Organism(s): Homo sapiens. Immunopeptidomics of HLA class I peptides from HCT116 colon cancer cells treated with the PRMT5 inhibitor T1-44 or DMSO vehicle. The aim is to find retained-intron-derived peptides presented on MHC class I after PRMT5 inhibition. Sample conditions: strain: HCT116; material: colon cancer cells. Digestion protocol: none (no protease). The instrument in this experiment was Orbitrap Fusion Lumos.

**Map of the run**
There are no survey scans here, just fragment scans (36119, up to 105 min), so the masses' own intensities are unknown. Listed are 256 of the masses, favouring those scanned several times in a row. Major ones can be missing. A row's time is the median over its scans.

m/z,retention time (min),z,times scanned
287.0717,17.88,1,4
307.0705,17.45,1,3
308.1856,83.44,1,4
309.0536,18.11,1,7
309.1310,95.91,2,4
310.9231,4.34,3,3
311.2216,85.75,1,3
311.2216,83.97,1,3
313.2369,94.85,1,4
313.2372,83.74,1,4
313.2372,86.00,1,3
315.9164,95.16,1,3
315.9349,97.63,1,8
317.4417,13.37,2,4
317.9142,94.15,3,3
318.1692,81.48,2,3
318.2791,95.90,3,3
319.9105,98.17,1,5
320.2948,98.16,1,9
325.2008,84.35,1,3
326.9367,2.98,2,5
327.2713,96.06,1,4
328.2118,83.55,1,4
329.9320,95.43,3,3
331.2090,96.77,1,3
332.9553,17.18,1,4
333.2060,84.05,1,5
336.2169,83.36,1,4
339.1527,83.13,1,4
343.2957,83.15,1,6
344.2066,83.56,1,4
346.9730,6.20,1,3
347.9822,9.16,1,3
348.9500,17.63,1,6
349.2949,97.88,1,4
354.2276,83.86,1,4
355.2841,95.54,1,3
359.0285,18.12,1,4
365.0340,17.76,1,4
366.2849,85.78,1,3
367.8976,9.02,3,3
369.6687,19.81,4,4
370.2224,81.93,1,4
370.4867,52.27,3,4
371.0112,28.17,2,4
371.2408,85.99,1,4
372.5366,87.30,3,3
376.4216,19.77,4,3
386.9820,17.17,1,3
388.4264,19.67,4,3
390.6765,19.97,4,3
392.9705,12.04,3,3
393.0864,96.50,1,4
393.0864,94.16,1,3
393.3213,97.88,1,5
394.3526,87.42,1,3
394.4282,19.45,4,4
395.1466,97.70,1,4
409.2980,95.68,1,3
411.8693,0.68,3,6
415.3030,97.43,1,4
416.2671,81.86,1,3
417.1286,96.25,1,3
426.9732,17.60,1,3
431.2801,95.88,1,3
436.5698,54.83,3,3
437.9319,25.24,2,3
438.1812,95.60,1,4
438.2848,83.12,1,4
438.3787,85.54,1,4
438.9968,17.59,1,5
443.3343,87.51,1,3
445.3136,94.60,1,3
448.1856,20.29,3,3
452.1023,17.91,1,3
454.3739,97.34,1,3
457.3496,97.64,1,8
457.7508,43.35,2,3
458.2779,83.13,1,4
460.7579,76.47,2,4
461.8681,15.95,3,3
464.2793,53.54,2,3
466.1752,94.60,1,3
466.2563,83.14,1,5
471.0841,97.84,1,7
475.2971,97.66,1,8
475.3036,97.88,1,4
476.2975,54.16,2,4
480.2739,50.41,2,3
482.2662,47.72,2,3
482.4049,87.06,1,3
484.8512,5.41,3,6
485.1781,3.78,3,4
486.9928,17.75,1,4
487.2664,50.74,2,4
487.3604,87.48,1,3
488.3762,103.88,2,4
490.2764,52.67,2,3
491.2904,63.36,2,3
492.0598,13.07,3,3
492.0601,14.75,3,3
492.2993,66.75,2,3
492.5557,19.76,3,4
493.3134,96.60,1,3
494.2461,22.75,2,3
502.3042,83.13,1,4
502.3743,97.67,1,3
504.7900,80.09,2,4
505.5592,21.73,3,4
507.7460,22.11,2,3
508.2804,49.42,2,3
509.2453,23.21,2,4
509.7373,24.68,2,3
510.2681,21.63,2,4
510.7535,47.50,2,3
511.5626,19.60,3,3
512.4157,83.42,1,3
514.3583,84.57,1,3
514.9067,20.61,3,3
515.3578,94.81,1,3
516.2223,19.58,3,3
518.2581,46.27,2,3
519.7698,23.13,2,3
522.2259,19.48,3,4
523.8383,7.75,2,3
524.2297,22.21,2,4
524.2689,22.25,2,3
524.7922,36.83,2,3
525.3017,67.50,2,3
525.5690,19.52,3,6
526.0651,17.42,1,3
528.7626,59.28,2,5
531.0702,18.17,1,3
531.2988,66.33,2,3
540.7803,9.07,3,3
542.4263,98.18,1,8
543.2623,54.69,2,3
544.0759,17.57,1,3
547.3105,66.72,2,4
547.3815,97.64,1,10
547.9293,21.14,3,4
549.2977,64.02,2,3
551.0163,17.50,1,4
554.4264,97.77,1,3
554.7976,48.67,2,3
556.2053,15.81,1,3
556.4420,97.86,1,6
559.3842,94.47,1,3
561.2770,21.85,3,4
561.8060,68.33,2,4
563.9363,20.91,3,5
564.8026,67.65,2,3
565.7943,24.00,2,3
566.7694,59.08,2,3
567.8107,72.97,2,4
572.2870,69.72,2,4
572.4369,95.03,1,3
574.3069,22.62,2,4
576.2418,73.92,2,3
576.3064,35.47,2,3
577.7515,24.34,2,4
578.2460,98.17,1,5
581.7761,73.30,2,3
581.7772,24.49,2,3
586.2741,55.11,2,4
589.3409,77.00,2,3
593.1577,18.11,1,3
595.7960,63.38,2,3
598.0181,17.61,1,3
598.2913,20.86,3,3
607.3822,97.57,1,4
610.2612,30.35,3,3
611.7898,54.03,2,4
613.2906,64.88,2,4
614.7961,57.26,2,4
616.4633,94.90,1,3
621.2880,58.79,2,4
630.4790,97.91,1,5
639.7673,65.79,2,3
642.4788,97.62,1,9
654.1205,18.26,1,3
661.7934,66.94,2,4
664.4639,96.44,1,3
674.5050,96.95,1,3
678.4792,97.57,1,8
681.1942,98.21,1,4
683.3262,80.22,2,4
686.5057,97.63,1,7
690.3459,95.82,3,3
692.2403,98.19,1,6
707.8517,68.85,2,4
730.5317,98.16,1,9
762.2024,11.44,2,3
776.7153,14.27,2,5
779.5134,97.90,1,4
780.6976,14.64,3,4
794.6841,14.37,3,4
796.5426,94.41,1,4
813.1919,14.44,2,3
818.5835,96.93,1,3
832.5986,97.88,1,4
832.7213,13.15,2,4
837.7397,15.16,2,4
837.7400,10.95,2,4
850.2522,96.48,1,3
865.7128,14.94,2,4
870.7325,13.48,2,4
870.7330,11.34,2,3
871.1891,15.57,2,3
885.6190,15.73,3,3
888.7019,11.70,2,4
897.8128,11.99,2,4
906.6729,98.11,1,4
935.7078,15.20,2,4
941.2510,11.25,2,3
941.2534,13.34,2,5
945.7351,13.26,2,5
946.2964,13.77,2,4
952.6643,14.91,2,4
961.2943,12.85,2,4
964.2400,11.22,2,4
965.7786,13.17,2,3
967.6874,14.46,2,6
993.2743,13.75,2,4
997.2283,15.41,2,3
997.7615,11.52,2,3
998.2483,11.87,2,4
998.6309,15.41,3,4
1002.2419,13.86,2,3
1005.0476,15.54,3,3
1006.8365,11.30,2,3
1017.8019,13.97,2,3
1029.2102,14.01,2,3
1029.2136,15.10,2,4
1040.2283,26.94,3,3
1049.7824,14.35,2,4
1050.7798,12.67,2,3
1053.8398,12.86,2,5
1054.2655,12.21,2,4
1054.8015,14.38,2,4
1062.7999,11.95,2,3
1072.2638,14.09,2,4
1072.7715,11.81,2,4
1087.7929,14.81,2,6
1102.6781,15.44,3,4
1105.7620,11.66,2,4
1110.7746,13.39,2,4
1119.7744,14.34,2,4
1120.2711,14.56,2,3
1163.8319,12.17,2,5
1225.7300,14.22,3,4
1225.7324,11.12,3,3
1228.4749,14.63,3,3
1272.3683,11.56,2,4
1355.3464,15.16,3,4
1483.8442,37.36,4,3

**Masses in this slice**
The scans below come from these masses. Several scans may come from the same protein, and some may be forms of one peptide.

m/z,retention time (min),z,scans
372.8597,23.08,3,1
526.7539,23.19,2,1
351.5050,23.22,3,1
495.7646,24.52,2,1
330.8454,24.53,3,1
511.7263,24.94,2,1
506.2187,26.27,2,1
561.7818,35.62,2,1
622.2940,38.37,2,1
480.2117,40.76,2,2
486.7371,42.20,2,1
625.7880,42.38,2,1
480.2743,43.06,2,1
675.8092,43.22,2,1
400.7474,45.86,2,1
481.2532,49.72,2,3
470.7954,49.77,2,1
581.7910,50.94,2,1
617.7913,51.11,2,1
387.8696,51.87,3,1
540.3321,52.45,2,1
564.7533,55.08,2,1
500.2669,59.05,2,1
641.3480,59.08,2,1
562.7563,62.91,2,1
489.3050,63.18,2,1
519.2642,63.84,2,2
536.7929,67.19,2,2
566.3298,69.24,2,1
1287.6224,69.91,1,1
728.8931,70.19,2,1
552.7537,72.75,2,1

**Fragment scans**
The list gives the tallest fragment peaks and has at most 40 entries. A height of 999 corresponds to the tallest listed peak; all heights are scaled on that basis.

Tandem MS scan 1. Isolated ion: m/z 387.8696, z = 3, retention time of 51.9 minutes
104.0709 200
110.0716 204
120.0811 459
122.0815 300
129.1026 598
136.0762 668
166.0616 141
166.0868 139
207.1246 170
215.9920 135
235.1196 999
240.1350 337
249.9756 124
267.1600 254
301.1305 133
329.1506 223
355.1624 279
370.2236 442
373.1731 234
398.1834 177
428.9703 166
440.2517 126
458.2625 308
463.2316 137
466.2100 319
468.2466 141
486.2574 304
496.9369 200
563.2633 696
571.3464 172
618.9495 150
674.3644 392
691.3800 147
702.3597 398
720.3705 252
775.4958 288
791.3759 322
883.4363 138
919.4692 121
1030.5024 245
Peak assignments:
235.1196: b4-NH3++
563.2633: y4
136.0762: immonium Y
120.0811: immonium F
791.3759: y6
466.2100: y3
458.2625: a4
486.2574: b4
355.1624: internal EKD-H2O
1030.5024: y8-H2O
373.1731: internal EKD
329.1506: y2
110.0716: immonium H
398.1834: internal PHY
468.2466: b4-H2O
166.0868: y1
463.2316: internal DLPH
301.1305: internal HY
919.4692: y7
ID: IEKDLPHYF (0.99)
From: Phospholipid hydroperoxide glutathione peroxidase GPX4 (GPX4, P36969)

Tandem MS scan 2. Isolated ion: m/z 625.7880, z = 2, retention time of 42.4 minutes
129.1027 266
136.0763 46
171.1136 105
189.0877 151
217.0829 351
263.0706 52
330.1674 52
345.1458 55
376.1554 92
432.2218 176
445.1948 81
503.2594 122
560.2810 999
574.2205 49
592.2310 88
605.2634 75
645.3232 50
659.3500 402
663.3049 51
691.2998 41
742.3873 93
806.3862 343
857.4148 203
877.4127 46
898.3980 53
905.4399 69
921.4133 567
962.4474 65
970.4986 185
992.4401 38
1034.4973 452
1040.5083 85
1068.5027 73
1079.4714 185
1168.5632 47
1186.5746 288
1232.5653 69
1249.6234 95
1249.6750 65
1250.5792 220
Peak assignments:
560.2810: y6
921.4133: y9
1034.4973: y10
659.3500: y7
217.0829: b2
806.3862: y8
1250.5792: p
857.4148: y9-CH4SO
970.4986: y10-CH4SO
432.2218: y4
189.0877: a2
503.2594: y5
742.3873: y8-CH4SO
376.1554: internal LDM(+15.99)
592.2310: b5
445.1948: b4
263.0706: internal DM(+15.99)
330.1674: b3
663.3049: a6
574.2205: b5-H2O
691.2998: b6
ID: SELDM(+15.99)VGAGREA (0.99)
From: Negative elongation factor A (NELFA, Q9H3P2)

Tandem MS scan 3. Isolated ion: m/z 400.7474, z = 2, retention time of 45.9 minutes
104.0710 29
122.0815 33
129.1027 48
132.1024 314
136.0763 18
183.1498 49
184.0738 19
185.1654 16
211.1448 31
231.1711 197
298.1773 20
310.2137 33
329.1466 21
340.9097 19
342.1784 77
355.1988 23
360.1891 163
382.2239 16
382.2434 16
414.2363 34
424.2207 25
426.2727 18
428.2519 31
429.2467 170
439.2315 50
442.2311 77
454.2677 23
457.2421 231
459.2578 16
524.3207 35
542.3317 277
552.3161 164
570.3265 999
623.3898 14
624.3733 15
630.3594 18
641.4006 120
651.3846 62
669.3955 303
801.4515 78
Peak assignments:
570.3265: b6
132.1024: y1
669.3955: b7
542.3317: a6
457.2421: b5
231.1711: y2
429.2467: a5
552.3161: b6-H2O
360.1891: b4
641.4006: a7
342.1784: b4-H2O
651.3846: b7-H2O
439.2315: b5-H2O
183.1498: internal PI-CO
310.2137: internal PIV
211.1448: internal PI
355.1988: internal GSPI
329.1466: internal SGSP
298.1773: internal SPI
ID: KSGSPIVL (0.98)
From: Protein lin-54 homolog (LIN54, Q6MZP7)

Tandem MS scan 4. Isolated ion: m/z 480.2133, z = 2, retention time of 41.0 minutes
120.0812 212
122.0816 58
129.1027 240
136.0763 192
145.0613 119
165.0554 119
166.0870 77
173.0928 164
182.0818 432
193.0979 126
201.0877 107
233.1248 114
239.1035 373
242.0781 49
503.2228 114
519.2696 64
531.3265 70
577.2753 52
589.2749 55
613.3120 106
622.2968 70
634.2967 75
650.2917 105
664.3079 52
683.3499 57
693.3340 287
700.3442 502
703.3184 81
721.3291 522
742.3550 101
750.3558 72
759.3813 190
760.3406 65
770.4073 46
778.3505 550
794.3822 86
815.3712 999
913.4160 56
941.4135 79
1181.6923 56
Peak assignments:
815.3712: y7
778.3505: b8
721.3291: b7
700.3442: y6
182.0818: y1
239.1035: y2
693.3340: a7
120.0812: immonium F
136.0763: immonium Y
145.0613: b2
503.2228: b5
613.3120: y5
650.2917: b6
703.3184: b7-H2O
750.3558: a8
622.2968: a6
760.3406: b8-H2O
242.0781: b3-H2O
ID: GSDSRFAGY (0.99)
From: Splicing factor 3B subunit 1 (SF3B1, O75533)

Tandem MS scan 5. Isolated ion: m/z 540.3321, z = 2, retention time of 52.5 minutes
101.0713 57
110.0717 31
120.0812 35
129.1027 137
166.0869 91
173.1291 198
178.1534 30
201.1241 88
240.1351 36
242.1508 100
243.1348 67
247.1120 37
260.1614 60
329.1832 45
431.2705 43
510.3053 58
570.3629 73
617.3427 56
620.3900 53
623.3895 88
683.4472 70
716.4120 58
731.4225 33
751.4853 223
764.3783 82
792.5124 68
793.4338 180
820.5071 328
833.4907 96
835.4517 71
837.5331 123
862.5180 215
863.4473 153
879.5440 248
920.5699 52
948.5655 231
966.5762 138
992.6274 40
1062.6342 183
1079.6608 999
Peak assignments:
1079.6608: p
820.5071: y7-H2O
948.5655: b8
751.4853: y6
966.5762: y8
242.1508: b2
623.3895: y5
570.3629: b5
510.3053: y4
101.0713: immonium Q
920.5699: a8
329.1832: b3
110.0717: immonium H
ID: LQSKLQIHL (0.70); or SIQLHGAKLL (0.25)
From: Centrosomal protein of 120 kDa (CEP120, Q8N960), if the peptide is right

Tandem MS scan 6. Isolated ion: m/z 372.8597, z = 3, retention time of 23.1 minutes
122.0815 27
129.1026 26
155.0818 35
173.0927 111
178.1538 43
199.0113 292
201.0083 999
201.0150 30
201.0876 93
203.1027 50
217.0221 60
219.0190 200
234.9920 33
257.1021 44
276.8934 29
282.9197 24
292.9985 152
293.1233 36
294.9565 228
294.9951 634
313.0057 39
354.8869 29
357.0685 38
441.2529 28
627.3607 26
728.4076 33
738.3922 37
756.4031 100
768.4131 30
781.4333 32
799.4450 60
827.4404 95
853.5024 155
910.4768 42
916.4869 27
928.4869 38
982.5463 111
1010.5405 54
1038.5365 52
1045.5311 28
Peak assignments:
173.0927: a2
756.4031: b7
827.4404: b8
201.0876: b2
799.4450: a8
738.3922: b7-H2O
728.4076: a7
1045.5311: y10
916.4869: y9
ID: AEAERKAAEAA (0.90)
From: MORF4 family associated protein 1 like 2 (MRFAP1L2, B2RBV5)

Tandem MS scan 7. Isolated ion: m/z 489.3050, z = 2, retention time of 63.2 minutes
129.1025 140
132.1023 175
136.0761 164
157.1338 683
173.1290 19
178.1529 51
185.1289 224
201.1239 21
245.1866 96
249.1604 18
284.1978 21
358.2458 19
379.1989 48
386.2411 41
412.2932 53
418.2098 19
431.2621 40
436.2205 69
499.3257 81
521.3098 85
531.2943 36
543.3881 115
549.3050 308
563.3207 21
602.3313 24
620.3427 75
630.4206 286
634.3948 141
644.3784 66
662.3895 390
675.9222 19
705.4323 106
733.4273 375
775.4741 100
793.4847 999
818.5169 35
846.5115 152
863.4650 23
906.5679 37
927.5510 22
Peak assignments:
793.4847: y7
157.1338: a2
733.4273: b7
630.4206: y6
185.1289: b2
132.1023: y1
136.0761: immonium Y
846.5115: b8
543.3881: y5
705.4323: a7
775.4741: y7-H2O
245.1866: y2
620.3427: b6
436.2205: internal YSKG
412.2932: internal KGIL
379.1989: internal YSK
386.2411: internal SKGI
906.5679: y8
818.5169: a8
602.3313: b6-H2O
284.1978: internal GIL
563.3207: b5
ID: ALYSKGILL (0.99)
From: Nuclear pore complex protein Nup155 (NUP155, O75694)

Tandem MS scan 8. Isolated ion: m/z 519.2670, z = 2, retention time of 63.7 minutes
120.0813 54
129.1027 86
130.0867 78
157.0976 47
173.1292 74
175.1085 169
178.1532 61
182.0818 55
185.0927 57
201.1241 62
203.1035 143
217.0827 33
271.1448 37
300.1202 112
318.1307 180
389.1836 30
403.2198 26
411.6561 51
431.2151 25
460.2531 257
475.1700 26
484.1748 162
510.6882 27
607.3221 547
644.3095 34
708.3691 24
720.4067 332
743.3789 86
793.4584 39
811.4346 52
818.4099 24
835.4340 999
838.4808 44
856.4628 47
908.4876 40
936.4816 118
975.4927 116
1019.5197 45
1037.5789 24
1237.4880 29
Peak assignments:
835.4340: y7
607.3221: y5
720.4067: y6
460.2531: y4
318.1307: b3
175.1085: a2
203.1035: b2
936.4816: y8
300.1202: b3-H2O
185.0927: b2-H2O
120.0813: immonium F
217.0827: internal TD
403.2198: a4
431.2151: b4
818.4099: y7-NH3
ID: TTDLFGRDL (0.99)
From: Heterogeneous nuclear ribonucleoprotein F (HNRNPF, P52597)

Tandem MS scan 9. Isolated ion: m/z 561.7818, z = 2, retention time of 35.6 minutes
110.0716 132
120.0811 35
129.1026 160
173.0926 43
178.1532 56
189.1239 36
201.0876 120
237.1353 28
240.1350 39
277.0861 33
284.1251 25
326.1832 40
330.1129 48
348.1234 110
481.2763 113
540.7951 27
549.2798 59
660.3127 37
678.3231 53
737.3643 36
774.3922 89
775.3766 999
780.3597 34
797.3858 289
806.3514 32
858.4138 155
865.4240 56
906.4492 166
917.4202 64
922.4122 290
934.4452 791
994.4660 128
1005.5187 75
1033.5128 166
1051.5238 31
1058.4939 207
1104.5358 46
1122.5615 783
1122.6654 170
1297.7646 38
Peak assignments:
934.4452: b7
1122.5615: p
797.3858: b6
906.4492: a7
1033.5128: b8
110.0716: immonium H
994.4660: y8
1005.5187: a8
917.4202: b7-NH3
865.4240: y7
326.1832: y3
240.1350: b2-H2O
737.3643: y6
189.1239: y2
120.0811: immonium F
780.3597: b6-NH3
ID: KEQTFYHVA (0.99)
From: Thioredoxin domain-containing protein 11 (TXNDC11, Q6PKC3)

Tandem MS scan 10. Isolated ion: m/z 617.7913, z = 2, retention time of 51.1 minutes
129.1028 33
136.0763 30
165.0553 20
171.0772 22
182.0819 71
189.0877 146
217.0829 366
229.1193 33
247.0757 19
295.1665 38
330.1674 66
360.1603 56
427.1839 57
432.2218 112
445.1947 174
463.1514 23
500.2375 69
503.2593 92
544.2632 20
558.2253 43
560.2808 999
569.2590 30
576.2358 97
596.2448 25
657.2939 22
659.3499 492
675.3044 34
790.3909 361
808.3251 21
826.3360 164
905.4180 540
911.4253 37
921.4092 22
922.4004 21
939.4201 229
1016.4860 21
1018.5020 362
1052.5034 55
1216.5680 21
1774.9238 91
Against scan 2, this peptide measures about 15.99 Da lighter. Shared peaks include that scan's b2, b3, b4, y4, y5, y6 and y7. Shifted by that mass: scan 2's b5 to 576.2358, b6 to 675.3044, y8 to 790.3909, y9 to 905.4180, y10 to 1018.5020.
Peak assignments:
560.2808: y6
905.4180: y9
659.3499: y7
217.0829: b2
1018.5020: y10
790.3909: y8
445.1947: b4
189.0877: a2
432.2218: y4
576.2358: b5
503.2593: y5
500.2375: b10-NH3++
330.1674: b3
427.1839: b4-H2O
360.1603: internal LDM
558.2253: b5-H2O
675.3044: b6
229.1193: internal LD
657.2939: b6-H2O
1016.4860: b10
247.0757: internal DM
ID: SELDMVGAGREA (0.99)
From: Negative elongation factor A (NELFA, Q9H3P2)

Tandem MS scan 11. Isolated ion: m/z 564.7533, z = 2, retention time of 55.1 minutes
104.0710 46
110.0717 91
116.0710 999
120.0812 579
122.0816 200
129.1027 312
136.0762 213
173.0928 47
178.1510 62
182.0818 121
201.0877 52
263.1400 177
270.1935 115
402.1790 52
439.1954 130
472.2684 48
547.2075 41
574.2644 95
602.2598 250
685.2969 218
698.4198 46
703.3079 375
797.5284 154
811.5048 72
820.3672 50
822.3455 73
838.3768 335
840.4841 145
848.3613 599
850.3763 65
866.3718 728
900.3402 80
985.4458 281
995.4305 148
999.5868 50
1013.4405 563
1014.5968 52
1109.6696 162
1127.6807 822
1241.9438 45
Peak assignments:
116.0710: y1
866.3718: b7
848.3613: b7-H2O
120.0812: immonium F
1013.4405: b8
703.3079: b6
838.3768: a7
985.4458: a8
602.2598: b5
685.2969: b6-H2O
136.0762: immonium Y
263.1400: y2
995.4305: b8-H2O
439.1954: b4
574.2644: a5
110.0717: immonium H
402.1790: internal THY
201.0877: b2
173.0928: a2
ID: AETHYTYFP (0.99)
From: Upstream stimulatory factor 1 (USF1, P22415)

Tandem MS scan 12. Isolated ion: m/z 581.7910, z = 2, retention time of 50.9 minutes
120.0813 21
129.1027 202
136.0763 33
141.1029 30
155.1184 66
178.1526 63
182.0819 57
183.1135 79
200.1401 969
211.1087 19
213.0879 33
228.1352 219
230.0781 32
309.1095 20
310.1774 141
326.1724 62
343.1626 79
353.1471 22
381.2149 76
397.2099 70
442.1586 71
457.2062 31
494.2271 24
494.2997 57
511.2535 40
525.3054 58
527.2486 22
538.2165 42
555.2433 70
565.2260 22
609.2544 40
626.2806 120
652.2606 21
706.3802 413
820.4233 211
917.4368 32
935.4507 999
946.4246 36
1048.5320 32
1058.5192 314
Peak assignments:
935.4507: y8
200.1401: a2
706.3802: y6
228.1352: b2
820.4233: y7
310.1774: y2
343.1626: b3
381.2149: y3
442.1586: internal DNPD
397.2099: internal PDLA
326.1724: internal PDL
525.3054: internal PDLAK
182.0819: y1
494.2997: y4
136.0763: immonium Y
213.0879: internal PD
917.4368: y8-H2O
230.0781: internal DN
1048.5320: y9
457.2062: b4
652.2606: b6-NH3
211.1087: b2-NH3
ID: NIDNPDLAKY (0.99)
From: tRNA wybutosine-synthesizing protein 5 (TYW5, A2RUC4)

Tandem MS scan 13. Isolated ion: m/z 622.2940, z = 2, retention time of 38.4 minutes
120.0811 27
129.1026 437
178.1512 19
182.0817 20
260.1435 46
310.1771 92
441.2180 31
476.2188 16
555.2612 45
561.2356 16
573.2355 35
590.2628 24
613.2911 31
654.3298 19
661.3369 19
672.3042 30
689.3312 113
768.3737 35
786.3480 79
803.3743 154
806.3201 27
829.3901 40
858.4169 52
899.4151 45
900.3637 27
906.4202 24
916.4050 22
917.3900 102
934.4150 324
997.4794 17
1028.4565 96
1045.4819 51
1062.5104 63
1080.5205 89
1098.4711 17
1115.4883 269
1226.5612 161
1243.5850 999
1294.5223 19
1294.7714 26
Peak assignments:
1243.5850: p
934.4150: b8
1115.4883: y9
803.3743: b7
689.3312: b6
917.3900: b8-NH3
1028.4565: y8
310.1771: y2
786.3480: b7-NH3
1062.5104: b9
1045.4819: b9-NH3
260.1435: internal MK
899.4151: y7
555.2612: y4
573.2355: b5-NH3
768.3737: y6
613.2911: p-H2O++
441.2180: y3
672.3042: b6-NH3
590.2628: b5
906.4202: a8
916.4050: b8-H2O
182.0817: y1
654.3298: y5
661.3369: a6
1098.4711: y9-NH3
476.2188: b4
ID: KSEMNVNMKY (0.99)
From: Hepatocyte growth factor receptor (MET, P08581)

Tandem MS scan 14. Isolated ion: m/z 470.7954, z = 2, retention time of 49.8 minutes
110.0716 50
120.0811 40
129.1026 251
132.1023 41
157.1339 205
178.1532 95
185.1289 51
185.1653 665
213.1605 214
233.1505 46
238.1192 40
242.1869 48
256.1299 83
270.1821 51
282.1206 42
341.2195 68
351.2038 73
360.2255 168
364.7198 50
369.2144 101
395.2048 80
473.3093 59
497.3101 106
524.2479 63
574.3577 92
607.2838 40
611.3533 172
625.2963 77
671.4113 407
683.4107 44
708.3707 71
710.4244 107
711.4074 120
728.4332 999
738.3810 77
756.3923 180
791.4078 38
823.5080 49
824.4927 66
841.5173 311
Peak assignments:
728.4332: y7
185.1653: a2
671.4113: y6
841.5173: y8
213.1605: b2
360.2255: y3
711.4074: y7-NH3
710.4244: y7-H2O
369.2144: internal LGPT
574.3577: y5
256.1299: internal GPT
824.4927: y8-NH3
473.3093: y4
270.1821: b3
364.7198: y7++
823.5080: b8
242.1869: a3
238.1192: internal GPT-H2O
ID: VLGPTLKNV (0.99)
From: Zinc finger protein 518A (ZNF518A, Q6AHZ1)

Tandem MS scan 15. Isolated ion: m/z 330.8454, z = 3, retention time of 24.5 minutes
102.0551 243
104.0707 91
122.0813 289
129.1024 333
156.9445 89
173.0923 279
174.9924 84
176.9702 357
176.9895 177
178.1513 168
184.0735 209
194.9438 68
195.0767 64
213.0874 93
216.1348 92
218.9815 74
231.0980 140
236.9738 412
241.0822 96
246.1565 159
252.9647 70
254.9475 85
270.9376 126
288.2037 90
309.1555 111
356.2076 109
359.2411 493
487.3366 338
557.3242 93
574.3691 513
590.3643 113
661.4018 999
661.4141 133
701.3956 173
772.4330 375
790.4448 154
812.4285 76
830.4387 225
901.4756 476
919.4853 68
Peak assignments:
661.4018: y6
574.3691: y5
359.2411: y3
901.4756: b8
772.4330: y7-H2O
487.3366: y4
173.0923: a2
102.0551: immonium E
246.1565: y2
790.4448: y7
216.1348: internal SK
919.4853: y8
ID: AEESSKIRA (0.99)
From: Signal recognition particle receptor subunit alpha (SRPRA, P08240)

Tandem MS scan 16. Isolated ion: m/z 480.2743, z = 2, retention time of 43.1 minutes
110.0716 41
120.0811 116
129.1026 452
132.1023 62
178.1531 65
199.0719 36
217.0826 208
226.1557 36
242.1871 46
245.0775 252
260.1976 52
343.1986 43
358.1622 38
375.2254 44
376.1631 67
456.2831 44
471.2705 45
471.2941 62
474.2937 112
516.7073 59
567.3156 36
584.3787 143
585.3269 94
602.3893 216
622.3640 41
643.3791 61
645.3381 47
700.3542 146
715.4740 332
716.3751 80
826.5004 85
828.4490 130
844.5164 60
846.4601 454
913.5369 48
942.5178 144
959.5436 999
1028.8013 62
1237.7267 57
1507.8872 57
Peak assignments:
959.5436: p
715.4740: y6
245.0775: b2
602.3893: y5
217.0826: a2
700.3542: b6
584.3787: y5-H2O
828.4490: b7
474.2937: y4
585.3269: b5
826.5004: y7-H2O
132.1023: y1
471.2941: internal KVDK
844.5164: y7
260.1976: y2
242.1871: y2-H2O
471.2705: p-H2O++
456.2831: y4-H2O
375.2254: y3
343.1986: internal KVD
358.1622: b3
567.3156: b5-H2O
ID: DELKVDKI (0.99)
From: Nuclear pore complex protein Nup155 (NUP155, O75694)

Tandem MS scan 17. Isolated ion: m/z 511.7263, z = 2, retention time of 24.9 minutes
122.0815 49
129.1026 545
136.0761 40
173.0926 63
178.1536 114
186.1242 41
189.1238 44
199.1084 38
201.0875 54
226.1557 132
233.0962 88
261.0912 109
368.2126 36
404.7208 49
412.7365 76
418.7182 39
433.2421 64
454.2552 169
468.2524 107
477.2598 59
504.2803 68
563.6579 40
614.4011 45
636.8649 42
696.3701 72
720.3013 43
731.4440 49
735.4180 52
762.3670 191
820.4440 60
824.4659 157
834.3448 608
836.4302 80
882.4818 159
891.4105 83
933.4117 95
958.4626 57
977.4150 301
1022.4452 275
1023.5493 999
Peak assignments:
1022.4452: p
762.3670: y8
261.0912: b2
933.4117: b9
233.0962: a2
891.4105: y9
504.2803: y6
433.2421: y5
ID: MEEEASGKAA (0.85); or something unlisted (0.15)
From: Jhy protein homolog (JHY, Q6NUN7)

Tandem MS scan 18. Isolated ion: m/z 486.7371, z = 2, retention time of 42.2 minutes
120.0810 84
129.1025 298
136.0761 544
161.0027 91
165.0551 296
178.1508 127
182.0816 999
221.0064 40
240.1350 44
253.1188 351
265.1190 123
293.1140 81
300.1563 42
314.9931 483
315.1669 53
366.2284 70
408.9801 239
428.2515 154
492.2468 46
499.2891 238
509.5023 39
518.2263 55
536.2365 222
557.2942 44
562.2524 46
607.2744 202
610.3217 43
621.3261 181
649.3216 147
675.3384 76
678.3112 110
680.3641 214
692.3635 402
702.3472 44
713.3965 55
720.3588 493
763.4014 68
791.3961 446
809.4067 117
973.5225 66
Peak assignments:
182.0816: y1
136.0761: immonium Y
720.3588: b6
791.3961: b7
692.3635: a6
253.1188: y2
536.2365: b4
680.3641: y6
621.3261: a5
428.2515: internal KDIA
649.3216: b5
265.1190: a2
809.4067: y7
293.1140: b2
763.4014: a7
518.2263: b4-H2O
702.3472: b6-H2O
300.1563: internal DIA
ID: YEKDIAAY (0.99)
From: High mobility group protein B1 (HMGB1, P09429) (or a close relative)

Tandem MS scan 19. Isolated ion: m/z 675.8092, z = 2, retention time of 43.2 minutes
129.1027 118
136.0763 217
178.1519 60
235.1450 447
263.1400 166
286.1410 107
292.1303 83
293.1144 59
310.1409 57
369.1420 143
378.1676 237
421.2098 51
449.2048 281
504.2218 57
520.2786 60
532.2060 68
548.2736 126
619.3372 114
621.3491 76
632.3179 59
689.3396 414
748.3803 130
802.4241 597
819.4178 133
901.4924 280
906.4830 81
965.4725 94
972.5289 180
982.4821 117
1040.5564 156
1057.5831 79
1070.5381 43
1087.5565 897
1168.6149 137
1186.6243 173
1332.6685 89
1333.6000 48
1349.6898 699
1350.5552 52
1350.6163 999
Peak assignments:
1350.6163: p
136.0763: immonium Y
369.1420: b3
819.4178: y8
748.3803: y7
982.4821: y9
619.3372: y6
532.2060: b4
ID: (-17.03)-QEQYAEGKMRGA (0.90)
From: Mortality factor 4-like protein 1 (MORF4L1, Q9UBU8)
Likely interfering peptide: YVDAVLGKGHQY, 2+, precursor 675.35. Ions: b2 263.1400, y2 310.1409, b3 378.1676, b4 449.2048, y4 504.2218, b5 548.2736, y5 632.3179, y6 689.3396, y7 802.4241, y8 901.4924, y9 972.5289, b10 1040.5564, y10 1087.5565, b11 1168.6149, y11 1186.6243

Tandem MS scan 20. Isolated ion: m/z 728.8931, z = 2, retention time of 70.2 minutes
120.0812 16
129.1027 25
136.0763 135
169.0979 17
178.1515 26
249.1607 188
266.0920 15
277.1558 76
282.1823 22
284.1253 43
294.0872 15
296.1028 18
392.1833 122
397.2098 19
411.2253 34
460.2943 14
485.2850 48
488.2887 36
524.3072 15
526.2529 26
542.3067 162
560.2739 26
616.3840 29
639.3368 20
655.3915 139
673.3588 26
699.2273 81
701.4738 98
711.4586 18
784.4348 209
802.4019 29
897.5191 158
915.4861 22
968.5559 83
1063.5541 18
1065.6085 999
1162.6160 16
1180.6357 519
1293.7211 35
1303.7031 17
Peak assignments:
1065.6085: y10
1180.6357: y11
784.4348: y7
249.1607: a2
542.3067: y5
897.5191: y8
655.3915: y6
136.0763: immonium Y
392.1833: b3
968.5559: y9
277.1558: b2
485.2850: y4
284.1253: internal DPA
1293.7211: y12
411.2253: internal PALE
802.4019: b7
673.3588: b6
560.2739: b5
915.4861: b8
282.1823: internal PAL
397.2098: internal LDPA
169.0979: internal PA
1162.6160: y11-H2O
524.3072: y10-H2O++
ID: YLDPALELGPRNV (0.99)
From: V-type proton ATPase subunit S1 (ATP6AP1, Q15904)

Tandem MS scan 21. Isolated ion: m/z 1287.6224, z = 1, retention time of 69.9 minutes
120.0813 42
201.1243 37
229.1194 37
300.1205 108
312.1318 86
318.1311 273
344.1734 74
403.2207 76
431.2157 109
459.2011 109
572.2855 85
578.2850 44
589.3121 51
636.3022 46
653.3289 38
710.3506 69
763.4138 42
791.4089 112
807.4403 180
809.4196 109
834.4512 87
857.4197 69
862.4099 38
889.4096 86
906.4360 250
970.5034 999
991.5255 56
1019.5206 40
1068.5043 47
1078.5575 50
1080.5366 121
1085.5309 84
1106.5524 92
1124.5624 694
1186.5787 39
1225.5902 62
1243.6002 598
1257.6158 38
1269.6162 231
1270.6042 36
Against scan 8, the neutral mass is about 250.10 Da heavier. Recurring here: that scan's b3 and b4. Moved by the same mass: scan 8's y4 to 710.3506 (y6 here), y5 to 857.4197 (y7 here), y6 to 970.5034 (y8 here), y7 to 1085.5309 (y9 here), y8 to 1186.5787 (y10 here).
Peak assignments:
970.5034: y8
318.1311: b3
906.4360: b8
1269.6162: p-H2O
791.4089: b7
431.2157: b4
1106.5524: b10
889.4096: b8-NH3
1085.5309: y9
403.2207: a4
710.3506: y6
857.4197: y7
991.5255: a9
1078.5575: a10
1068.5043: y9-NH3
636.3022: y5-NH3
578.2850: b5
763.4138: a7
120.0813: immonium F
1019.5206: b9
1186.5787: y10
653.3289: y5
229.1194: internal DL
201.1243: internal LS
1270.6042: p-NH3
ID: TTDLFGRDLSY (0.99)
From: Heterogeneous nuclear ribonucleoprotein F (HNRNPF, P52597)

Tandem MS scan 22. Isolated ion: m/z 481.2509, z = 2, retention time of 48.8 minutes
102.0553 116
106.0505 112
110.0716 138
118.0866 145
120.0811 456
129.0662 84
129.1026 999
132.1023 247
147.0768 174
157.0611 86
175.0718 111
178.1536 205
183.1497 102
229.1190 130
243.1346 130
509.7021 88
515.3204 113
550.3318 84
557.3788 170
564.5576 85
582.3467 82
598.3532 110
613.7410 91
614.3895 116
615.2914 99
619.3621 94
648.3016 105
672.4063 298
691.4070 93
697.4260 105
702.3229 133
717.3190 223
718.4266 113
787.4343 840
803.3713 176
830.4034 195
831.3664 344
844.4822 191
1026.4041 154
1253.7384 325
Peak assignments:
787.4343: y7
672.4063: y6
132.1023: y1
717.3190: b7
830.4034: b8
147.0768: a2
557.3788: y5
175.0718: b2
157.0611: b2-H2O
ID: SSDDGRVLI (0.99)
From: DDB1- and CUL4-associated factor 5 (DCAF5, Q96JK2)

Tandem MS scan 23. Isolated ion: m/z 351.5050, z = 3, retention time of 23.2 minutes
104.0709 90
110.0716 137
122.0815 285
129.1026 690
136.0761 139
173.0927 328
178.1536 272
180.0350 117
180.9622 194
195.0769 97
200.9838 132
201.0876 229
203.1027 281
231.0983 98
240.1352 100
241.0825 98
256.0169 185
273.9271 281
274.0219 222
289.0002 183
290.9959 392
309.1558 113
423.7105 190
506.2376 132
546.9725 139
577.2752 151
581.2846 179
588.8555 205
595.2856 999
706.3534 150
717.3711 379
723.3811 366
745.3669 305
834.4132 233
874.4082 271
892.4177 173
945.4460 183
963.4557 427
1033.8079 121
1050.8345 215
Peak assignments:
595.2856: y5
963.4557: b8
723.3811: y6
173.0927: a2
834.4132: b7
201.0876: b2
945.4460: b8-H2O
577.2752: y5-H2O
706.3534: y6-NH3
136.0761: immonium Y
506.2376: internal GRYE
ID: AEEKGRYEA (0.99)
From: Protein bicaudal D homolog 2 (BICD2, Q8TD16)

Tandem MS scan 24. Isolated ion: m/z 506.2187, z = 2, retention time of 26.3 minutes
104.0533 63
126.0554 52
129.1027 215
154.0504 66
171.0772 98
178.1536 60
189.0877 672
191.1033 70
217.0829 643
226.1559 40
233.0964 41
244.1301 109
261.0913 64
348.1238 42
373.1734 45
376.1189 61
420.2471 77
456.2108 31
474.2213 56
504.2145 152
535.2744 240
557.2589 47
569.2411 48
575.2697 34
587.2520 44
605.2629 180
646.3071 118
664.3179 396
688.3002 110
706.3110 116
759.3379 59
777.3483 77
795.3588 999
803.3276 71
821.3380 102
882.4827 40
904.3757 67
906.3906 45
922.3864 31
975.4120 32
Peak assignments:
795.3588: y7
189.0877: a2
217.0829: b2
664.3179: y6
535.2744: y5
504.2145: internal MEDK
646.3071: y6-H2O
244.1301: internal DK
821.3380: b7
420.2471: y4
777.3483: y7-H2O
803.3276: b7-H2O
191.1033: y2
904.3757: b8-H2O
261.0913: internal EM
104.0533: immonium M
376.1189: internal MED
474.2213: internal EDKT
373.1734: internal EDK
906.3906: y8-H2O
348.1238: b3
233.0964: internal EM-CO
922.3864: b8
ID: SEMEDKTTA (0.99)
From: 3'-5' RNA helicase YTHDC2 (YTHDC2, Q9H6S0)

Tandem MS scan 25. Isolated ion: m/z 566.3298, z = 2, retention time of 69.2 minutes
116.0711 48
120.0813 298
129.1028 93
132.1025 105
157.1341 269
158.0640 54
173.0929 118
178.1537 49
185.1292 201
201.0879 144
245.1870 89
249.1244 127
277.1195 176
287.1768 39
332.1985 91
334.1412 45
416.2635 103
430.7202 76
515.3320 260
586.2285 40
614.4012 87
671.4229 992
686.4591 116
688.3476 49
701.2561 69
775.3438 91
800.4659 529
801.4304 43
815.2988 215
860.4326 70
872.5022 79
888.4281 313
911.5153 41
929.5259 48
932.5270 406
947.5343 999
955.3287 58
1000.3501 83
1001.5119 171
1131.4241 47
Peak assignments:
947.5343: y8
671.4229: y6
800.4659: y7
120.0813: immonium F
157.1341: a2
515.3320: y4
185.1292: b2
277.1195: internal FE
249.1244: internal FE-CO
132.1025: y1
416.2635: y3
332.1985: b3
614.4012: y5
872.5022: b8
929.5259: y8-H2O
334.1412: internal FEG
ID: ALFEGVVRQI (0.99)
From: GTP-binding protein RAD (RRAD, P55042)
Likely interfering peptide: AEMDARTILL, 2+, precursor 566.81. Ions: b2 201.0879, y2 245.1870, y6 686.4591, b7 775.3438, b8 888.4281, y8 932.5270, b9 1001.5119

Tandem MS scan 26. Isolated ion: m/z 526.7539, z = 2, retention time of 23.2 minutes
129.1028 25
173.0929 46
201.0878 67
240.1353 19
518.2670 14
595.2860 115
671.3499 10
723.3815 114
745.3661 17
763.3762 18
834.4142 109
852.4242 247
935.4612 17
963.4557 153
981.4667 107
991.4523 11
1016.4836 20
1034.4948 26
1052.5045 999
The same neutral mass as scan 23, in a different charge state and at about the same time. Recurring here: scan 23's b2, b7, b8, y5 and y6.
Peak assignments:
1052.5045: p
852.4242: y7
963.4557: b8
595.2860: y5
723.3815: y6
834.4142: b7
981.4667: y8
201.0878: b2
173.0929: a2
935.4612: a8
671.3499: b6
ID: AEEKGRYEA (0.99)
From: Protein bicaudal D homolog 2 (BICD2, Q8TD16)

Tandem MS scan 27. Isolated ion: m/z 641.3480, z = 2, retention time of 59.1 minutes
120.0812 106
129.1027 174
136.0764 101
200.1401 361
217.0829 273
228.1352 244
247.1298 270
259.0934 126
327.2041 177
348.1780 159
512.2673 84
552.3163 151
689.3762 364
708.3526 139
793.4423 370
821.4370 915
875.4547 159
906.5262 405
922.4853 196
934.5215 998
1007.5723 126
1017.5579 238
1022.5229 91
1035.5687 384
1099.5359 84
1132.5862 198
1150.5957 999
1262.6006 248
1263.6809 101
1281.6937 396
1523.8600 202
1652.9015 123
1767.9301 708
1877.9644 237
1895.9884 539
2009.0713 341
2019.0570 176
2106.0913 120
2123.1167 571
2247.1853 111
Peak assignments:
1150.5957: b9
934.5215: b7
821.4370: b6
906.5262: a7
1281.6937: p
1035.5687: b8
793.4423: a6
247.1298: y2
1017.5579: b8-H2O
1132.5862: b9-H2O
348.1780: y3
708.3526: b5
1007.5723: a8
136.0764: immonium Y
ID: KRMEYILTDI (0.99)
From: Gamma-tubulin complex component 3 (TUBGCP3, Q96CW5)

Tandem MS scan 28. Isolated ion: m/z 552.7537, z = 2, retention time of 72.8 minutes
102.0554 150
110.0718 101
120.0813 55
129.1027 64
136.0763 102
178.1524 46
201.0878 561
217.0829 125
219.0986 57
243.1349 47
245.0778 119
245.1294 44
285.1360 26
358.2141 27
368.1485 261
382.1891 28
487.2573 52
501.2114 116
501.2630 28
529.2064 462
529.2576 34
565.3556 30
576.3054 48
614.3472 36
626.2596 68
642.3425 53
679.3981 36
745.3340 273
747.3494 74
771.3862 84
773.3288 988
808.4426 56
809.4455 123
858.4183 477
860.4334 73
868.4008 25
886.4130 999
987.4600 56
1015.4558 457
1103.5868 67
Peak assignments:
886.4130: b7
773.3288: b6
201.0878: y2-H2O
858.4183: a7
529.2064: b4
1015.4558: b8
745.3340: a6
102.0554: immonium E
217.0829: a2
245.0778: b2
501.2114: a4
110.0718: immonium H
860.4334: y7
626.2596: b5
219.0986: y2
987.4600: a8
120.0813: immonium F
487.2573: internal PFIE
576.3054: y5
243.1349: internal IE
245.1294: internal PF
529.2576: internal FHPF
382.1891: internal FHP
358.2141: internal PFI
285.1360: internal FH
868.4008: b7-H2O
ID: DEFHPFIEA (0.99)
From: Nuclear factor 1 A-type (NFIA, Q12857) (or a close relative)

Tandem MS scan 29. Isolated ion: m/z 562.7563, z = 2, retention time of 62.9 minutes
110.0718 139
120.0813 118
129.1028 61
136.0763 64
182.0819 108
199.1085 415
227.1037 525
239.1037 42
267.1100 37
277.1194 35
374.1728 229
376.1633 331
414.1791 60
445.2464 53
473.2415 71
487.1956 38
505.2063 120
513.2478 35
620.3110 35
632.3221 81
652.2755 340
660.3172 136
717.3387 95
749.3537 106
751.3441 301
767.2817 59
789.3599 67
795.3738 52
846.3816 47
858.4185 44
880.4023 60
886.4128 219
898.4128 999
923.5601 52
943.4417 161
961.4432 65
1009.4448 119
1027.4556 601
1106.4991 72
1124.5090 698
Peak assignments:
898.4128: y7
1124.5090: p
1027.4556: y8
227.1037: b2
199.1085: a2
652.2755: y5
376.1633: y3
751.3441: y6
374.1728: b3
886.4128: b7
943.4417: b8
110.0718: immonium H
505.2063: y4
1009.4448: y8-H2O
120.0813: immonium F
182.0819: y1
749.3537: b6
473.2415: b4
136.0763: immonium Y
880.4023: y7-H2O
414.1791: internal FEH
445.2464: a4
858.4185: a7
239.1037: y2
487.1956: y4-H2O
267.1100: internal EH
513.2478: internal VFEH
277.1194: internal EF
620.3110: b5
ID: PEFVFEHGY (0.99)
From: Zinc finger protein 64 (ZFP64, Q9NTW7)

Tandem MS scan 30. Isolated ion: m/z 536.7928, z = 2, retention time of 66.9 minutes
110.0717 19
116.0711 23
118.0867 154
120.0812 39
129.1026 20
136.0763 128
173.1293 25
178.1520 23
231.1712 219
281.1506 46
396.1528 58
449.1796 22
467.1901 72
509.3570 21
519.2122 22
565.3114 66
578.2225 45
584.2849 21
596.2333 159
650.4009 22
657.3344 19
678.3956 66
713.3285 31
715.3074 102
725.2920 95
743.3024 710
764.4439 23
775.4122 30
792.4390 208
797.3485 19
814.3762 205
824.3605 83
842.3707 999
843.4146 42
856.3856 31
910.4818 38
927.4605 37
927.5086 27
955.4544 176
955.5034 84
Peak assignments:
792.4390: b7
118.0867: y1
136.0763: immonium Y
955.5034: b8
565.3114: b5
678.3956: b6
281.1506: y2
775.4122: b7-NH3
927.5086: a8
173.1293: a2
764.4439: a7
650.4009: a6
110.0717: immonium H
ID: SLNHLLNYV (0.90)
From: Splicing factor 3B subunit 1 (SF3B1, O75533)
Likely interfering peptide: EEHAEFVLV, 2+, precursor 536.77. Ions: y2 231.1712, b3 396.1528, b4 467.1901, b5 596.2333, b6 743.3024, b7 842.3707, b8 955.4544

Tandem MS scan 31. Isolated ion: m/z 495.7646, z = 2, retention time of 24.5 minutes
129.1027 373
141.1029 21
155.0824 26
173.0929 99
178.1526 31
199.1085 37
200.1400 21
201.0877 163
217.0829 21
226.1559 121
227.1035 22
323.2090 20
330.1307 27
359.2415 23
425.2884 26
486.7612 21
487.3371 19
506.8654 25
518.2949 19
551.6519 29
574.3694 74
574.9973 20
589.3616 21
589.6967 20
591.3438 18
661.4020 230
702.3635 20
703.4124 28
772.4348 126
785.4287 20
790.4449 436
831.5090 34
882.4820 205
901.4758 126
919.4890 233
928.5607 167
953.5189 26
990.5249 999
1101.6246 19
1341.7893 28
Same neutral mass as scan 15, at another charge and at about the same time. The peaks in common include that scan's b8, y3, y4, y5, y6, y7 and y8.
Peak assignments:
990.5249: p
790.4449: y7
919.4890: y8
661.4020: y6
201.0877: b2
772.4348: y7-H2O
901.4758: b8
173.0929: a2
574.3694: y5
330.1307: b3
359.2415: y3
486.7612: p-H2O++
487.3371: y4
ID: AEESSKIRA (0.99)
From: Signal recognition particle receptor subunit alpha (SRPRA, P08240)

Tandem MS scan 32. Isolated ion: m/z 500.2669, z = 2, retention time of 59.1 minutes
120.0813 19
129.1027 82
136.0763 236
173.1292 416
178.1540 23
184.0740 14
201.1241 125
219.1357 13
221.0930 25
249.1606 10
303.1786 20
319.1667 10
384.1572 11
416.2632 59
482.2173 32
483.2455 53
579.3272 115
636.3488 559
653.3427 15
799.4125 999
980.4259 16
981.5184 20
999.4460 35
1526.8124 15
Peak assignments:
799.4125: y7
636.3488: y6
173.1292: a2
136.0763: immonium Y
201.1241: b2
579.3272: y5
416.2632: y4
221.0930: internal YG
303.1786: y3
384.1572: internal YGY
ID: SLYGYLRGA (0.99)
From: Ribosome biogenesis protein BMS1 homolog (BMS1, Q14692)

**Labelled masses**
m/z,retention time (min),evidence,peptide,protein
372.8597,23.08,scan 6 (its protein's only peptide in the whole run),AEAERKAAEAA,MRFAP1L2 (rests on one peptide)
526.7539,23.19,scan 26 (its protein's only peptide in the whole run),AEEKGRYEA,BICD2 (rests on one peptide)
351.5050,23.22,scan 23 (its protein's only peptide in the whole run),AEEKGRYEA,BICD2 (rests on one peptide)
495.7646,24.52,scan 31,AEESSKIRA,SRPRA
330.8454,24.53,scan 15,AEESSKIRA,SRPRA
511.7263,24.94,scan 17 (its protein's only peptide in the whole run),MEEEASGKAA,JHY (rests on one peptide)
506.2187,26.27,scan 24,SEMEDKTTA,YTHDC2
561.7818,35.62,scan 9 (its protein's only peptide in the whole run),KEQTFYHVA,TXNDC11 (rests on one peptide)
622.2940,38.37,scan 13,KSEMNVNMKY,MET
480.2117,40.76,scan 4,GSDSRFAGY,SF3B1
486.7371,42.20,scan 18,YEKDIAAY,HMGB1 (or a close relative)
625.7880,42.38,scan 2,SELDM(+15.99)VGAGREA,NELFA
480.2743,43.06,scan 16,DELKVDKI,NUP155
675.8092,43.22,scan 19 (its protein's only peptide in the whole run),(-17.03)-QEQYAEGKMRGA,MORF4L1 (rests on one peptide)
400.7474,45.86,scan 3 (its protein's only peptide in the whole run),KSGSPIVL,LIN54 (rests on one peptide)
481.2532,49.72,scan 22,SSDDGRVLI,DCAF5
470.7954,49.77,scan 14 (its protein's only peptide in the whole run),VLGPTLKNV,ZNF518A (rests on one peptide)
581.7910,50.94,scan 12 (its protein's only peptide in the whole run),NIDNPDLAKY,TYW5 (rests on one peptide)
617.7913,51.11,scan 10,SELDMVGAGREA,NELFA
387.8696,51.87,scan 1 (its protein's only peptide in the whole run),IEKDLPHYF,GPX4 (rests on one peptide)
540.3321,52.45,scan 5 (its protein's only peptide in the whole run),LQSKLQIHL (uncertain),"CEP120, if the peptide is right (rests on one peptide)"
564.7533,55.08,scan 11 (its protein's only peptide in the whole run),AETHYTYFP,USF1 (rests on one peptide)
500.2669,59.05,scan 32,SLYGYLRGA,BMS1
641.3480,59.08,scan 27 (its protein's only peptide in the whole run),KRMEYILTDI,TUBGCP3 (rests on one peptide)
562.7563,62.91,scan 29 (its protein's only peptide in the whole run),PEFVFEHGY,ZFP64 (rests on one peptide)
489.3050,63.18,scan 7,ALYSKGILL,NUP155
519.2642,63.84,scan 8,TTDLFGRDL,HNRNPF
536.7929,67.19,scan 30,SLNHLLNYV,SF3B1
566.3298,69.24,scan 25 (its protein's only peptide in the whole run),ALFEGVVRQI,RRAD (rests on one peptide)
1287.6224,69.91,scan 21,TTDLFGRDLSY,HNRNPF
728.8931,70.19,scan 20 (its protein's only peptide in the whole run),YLDPALELGPRNV,ATP6AP1 (rests on one peptide)
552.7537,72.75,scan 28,DEFHPFIEA,NFIA (or a close relative)

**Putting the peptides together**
- Scans 4 and 30: 2 peptides of Splicing factor 3B subunit 1 (SF3B1, O75533). These scans cover residues 46-54 and 1207-1215 of its 1304 residues.
- Scans 7 and 16: 2 peptides of Nuclear pore complex protein Nup155 (NUP155, O75694). These scans cover residues 411-419 and 465-472 of its 1391 residues.
- Scans 8 and 21: 2 peptides of Heterogeneous nuclear ribonucleoprotein F (HNRNPF, P52597). These scans cover residues 256-266 of its 415 residues.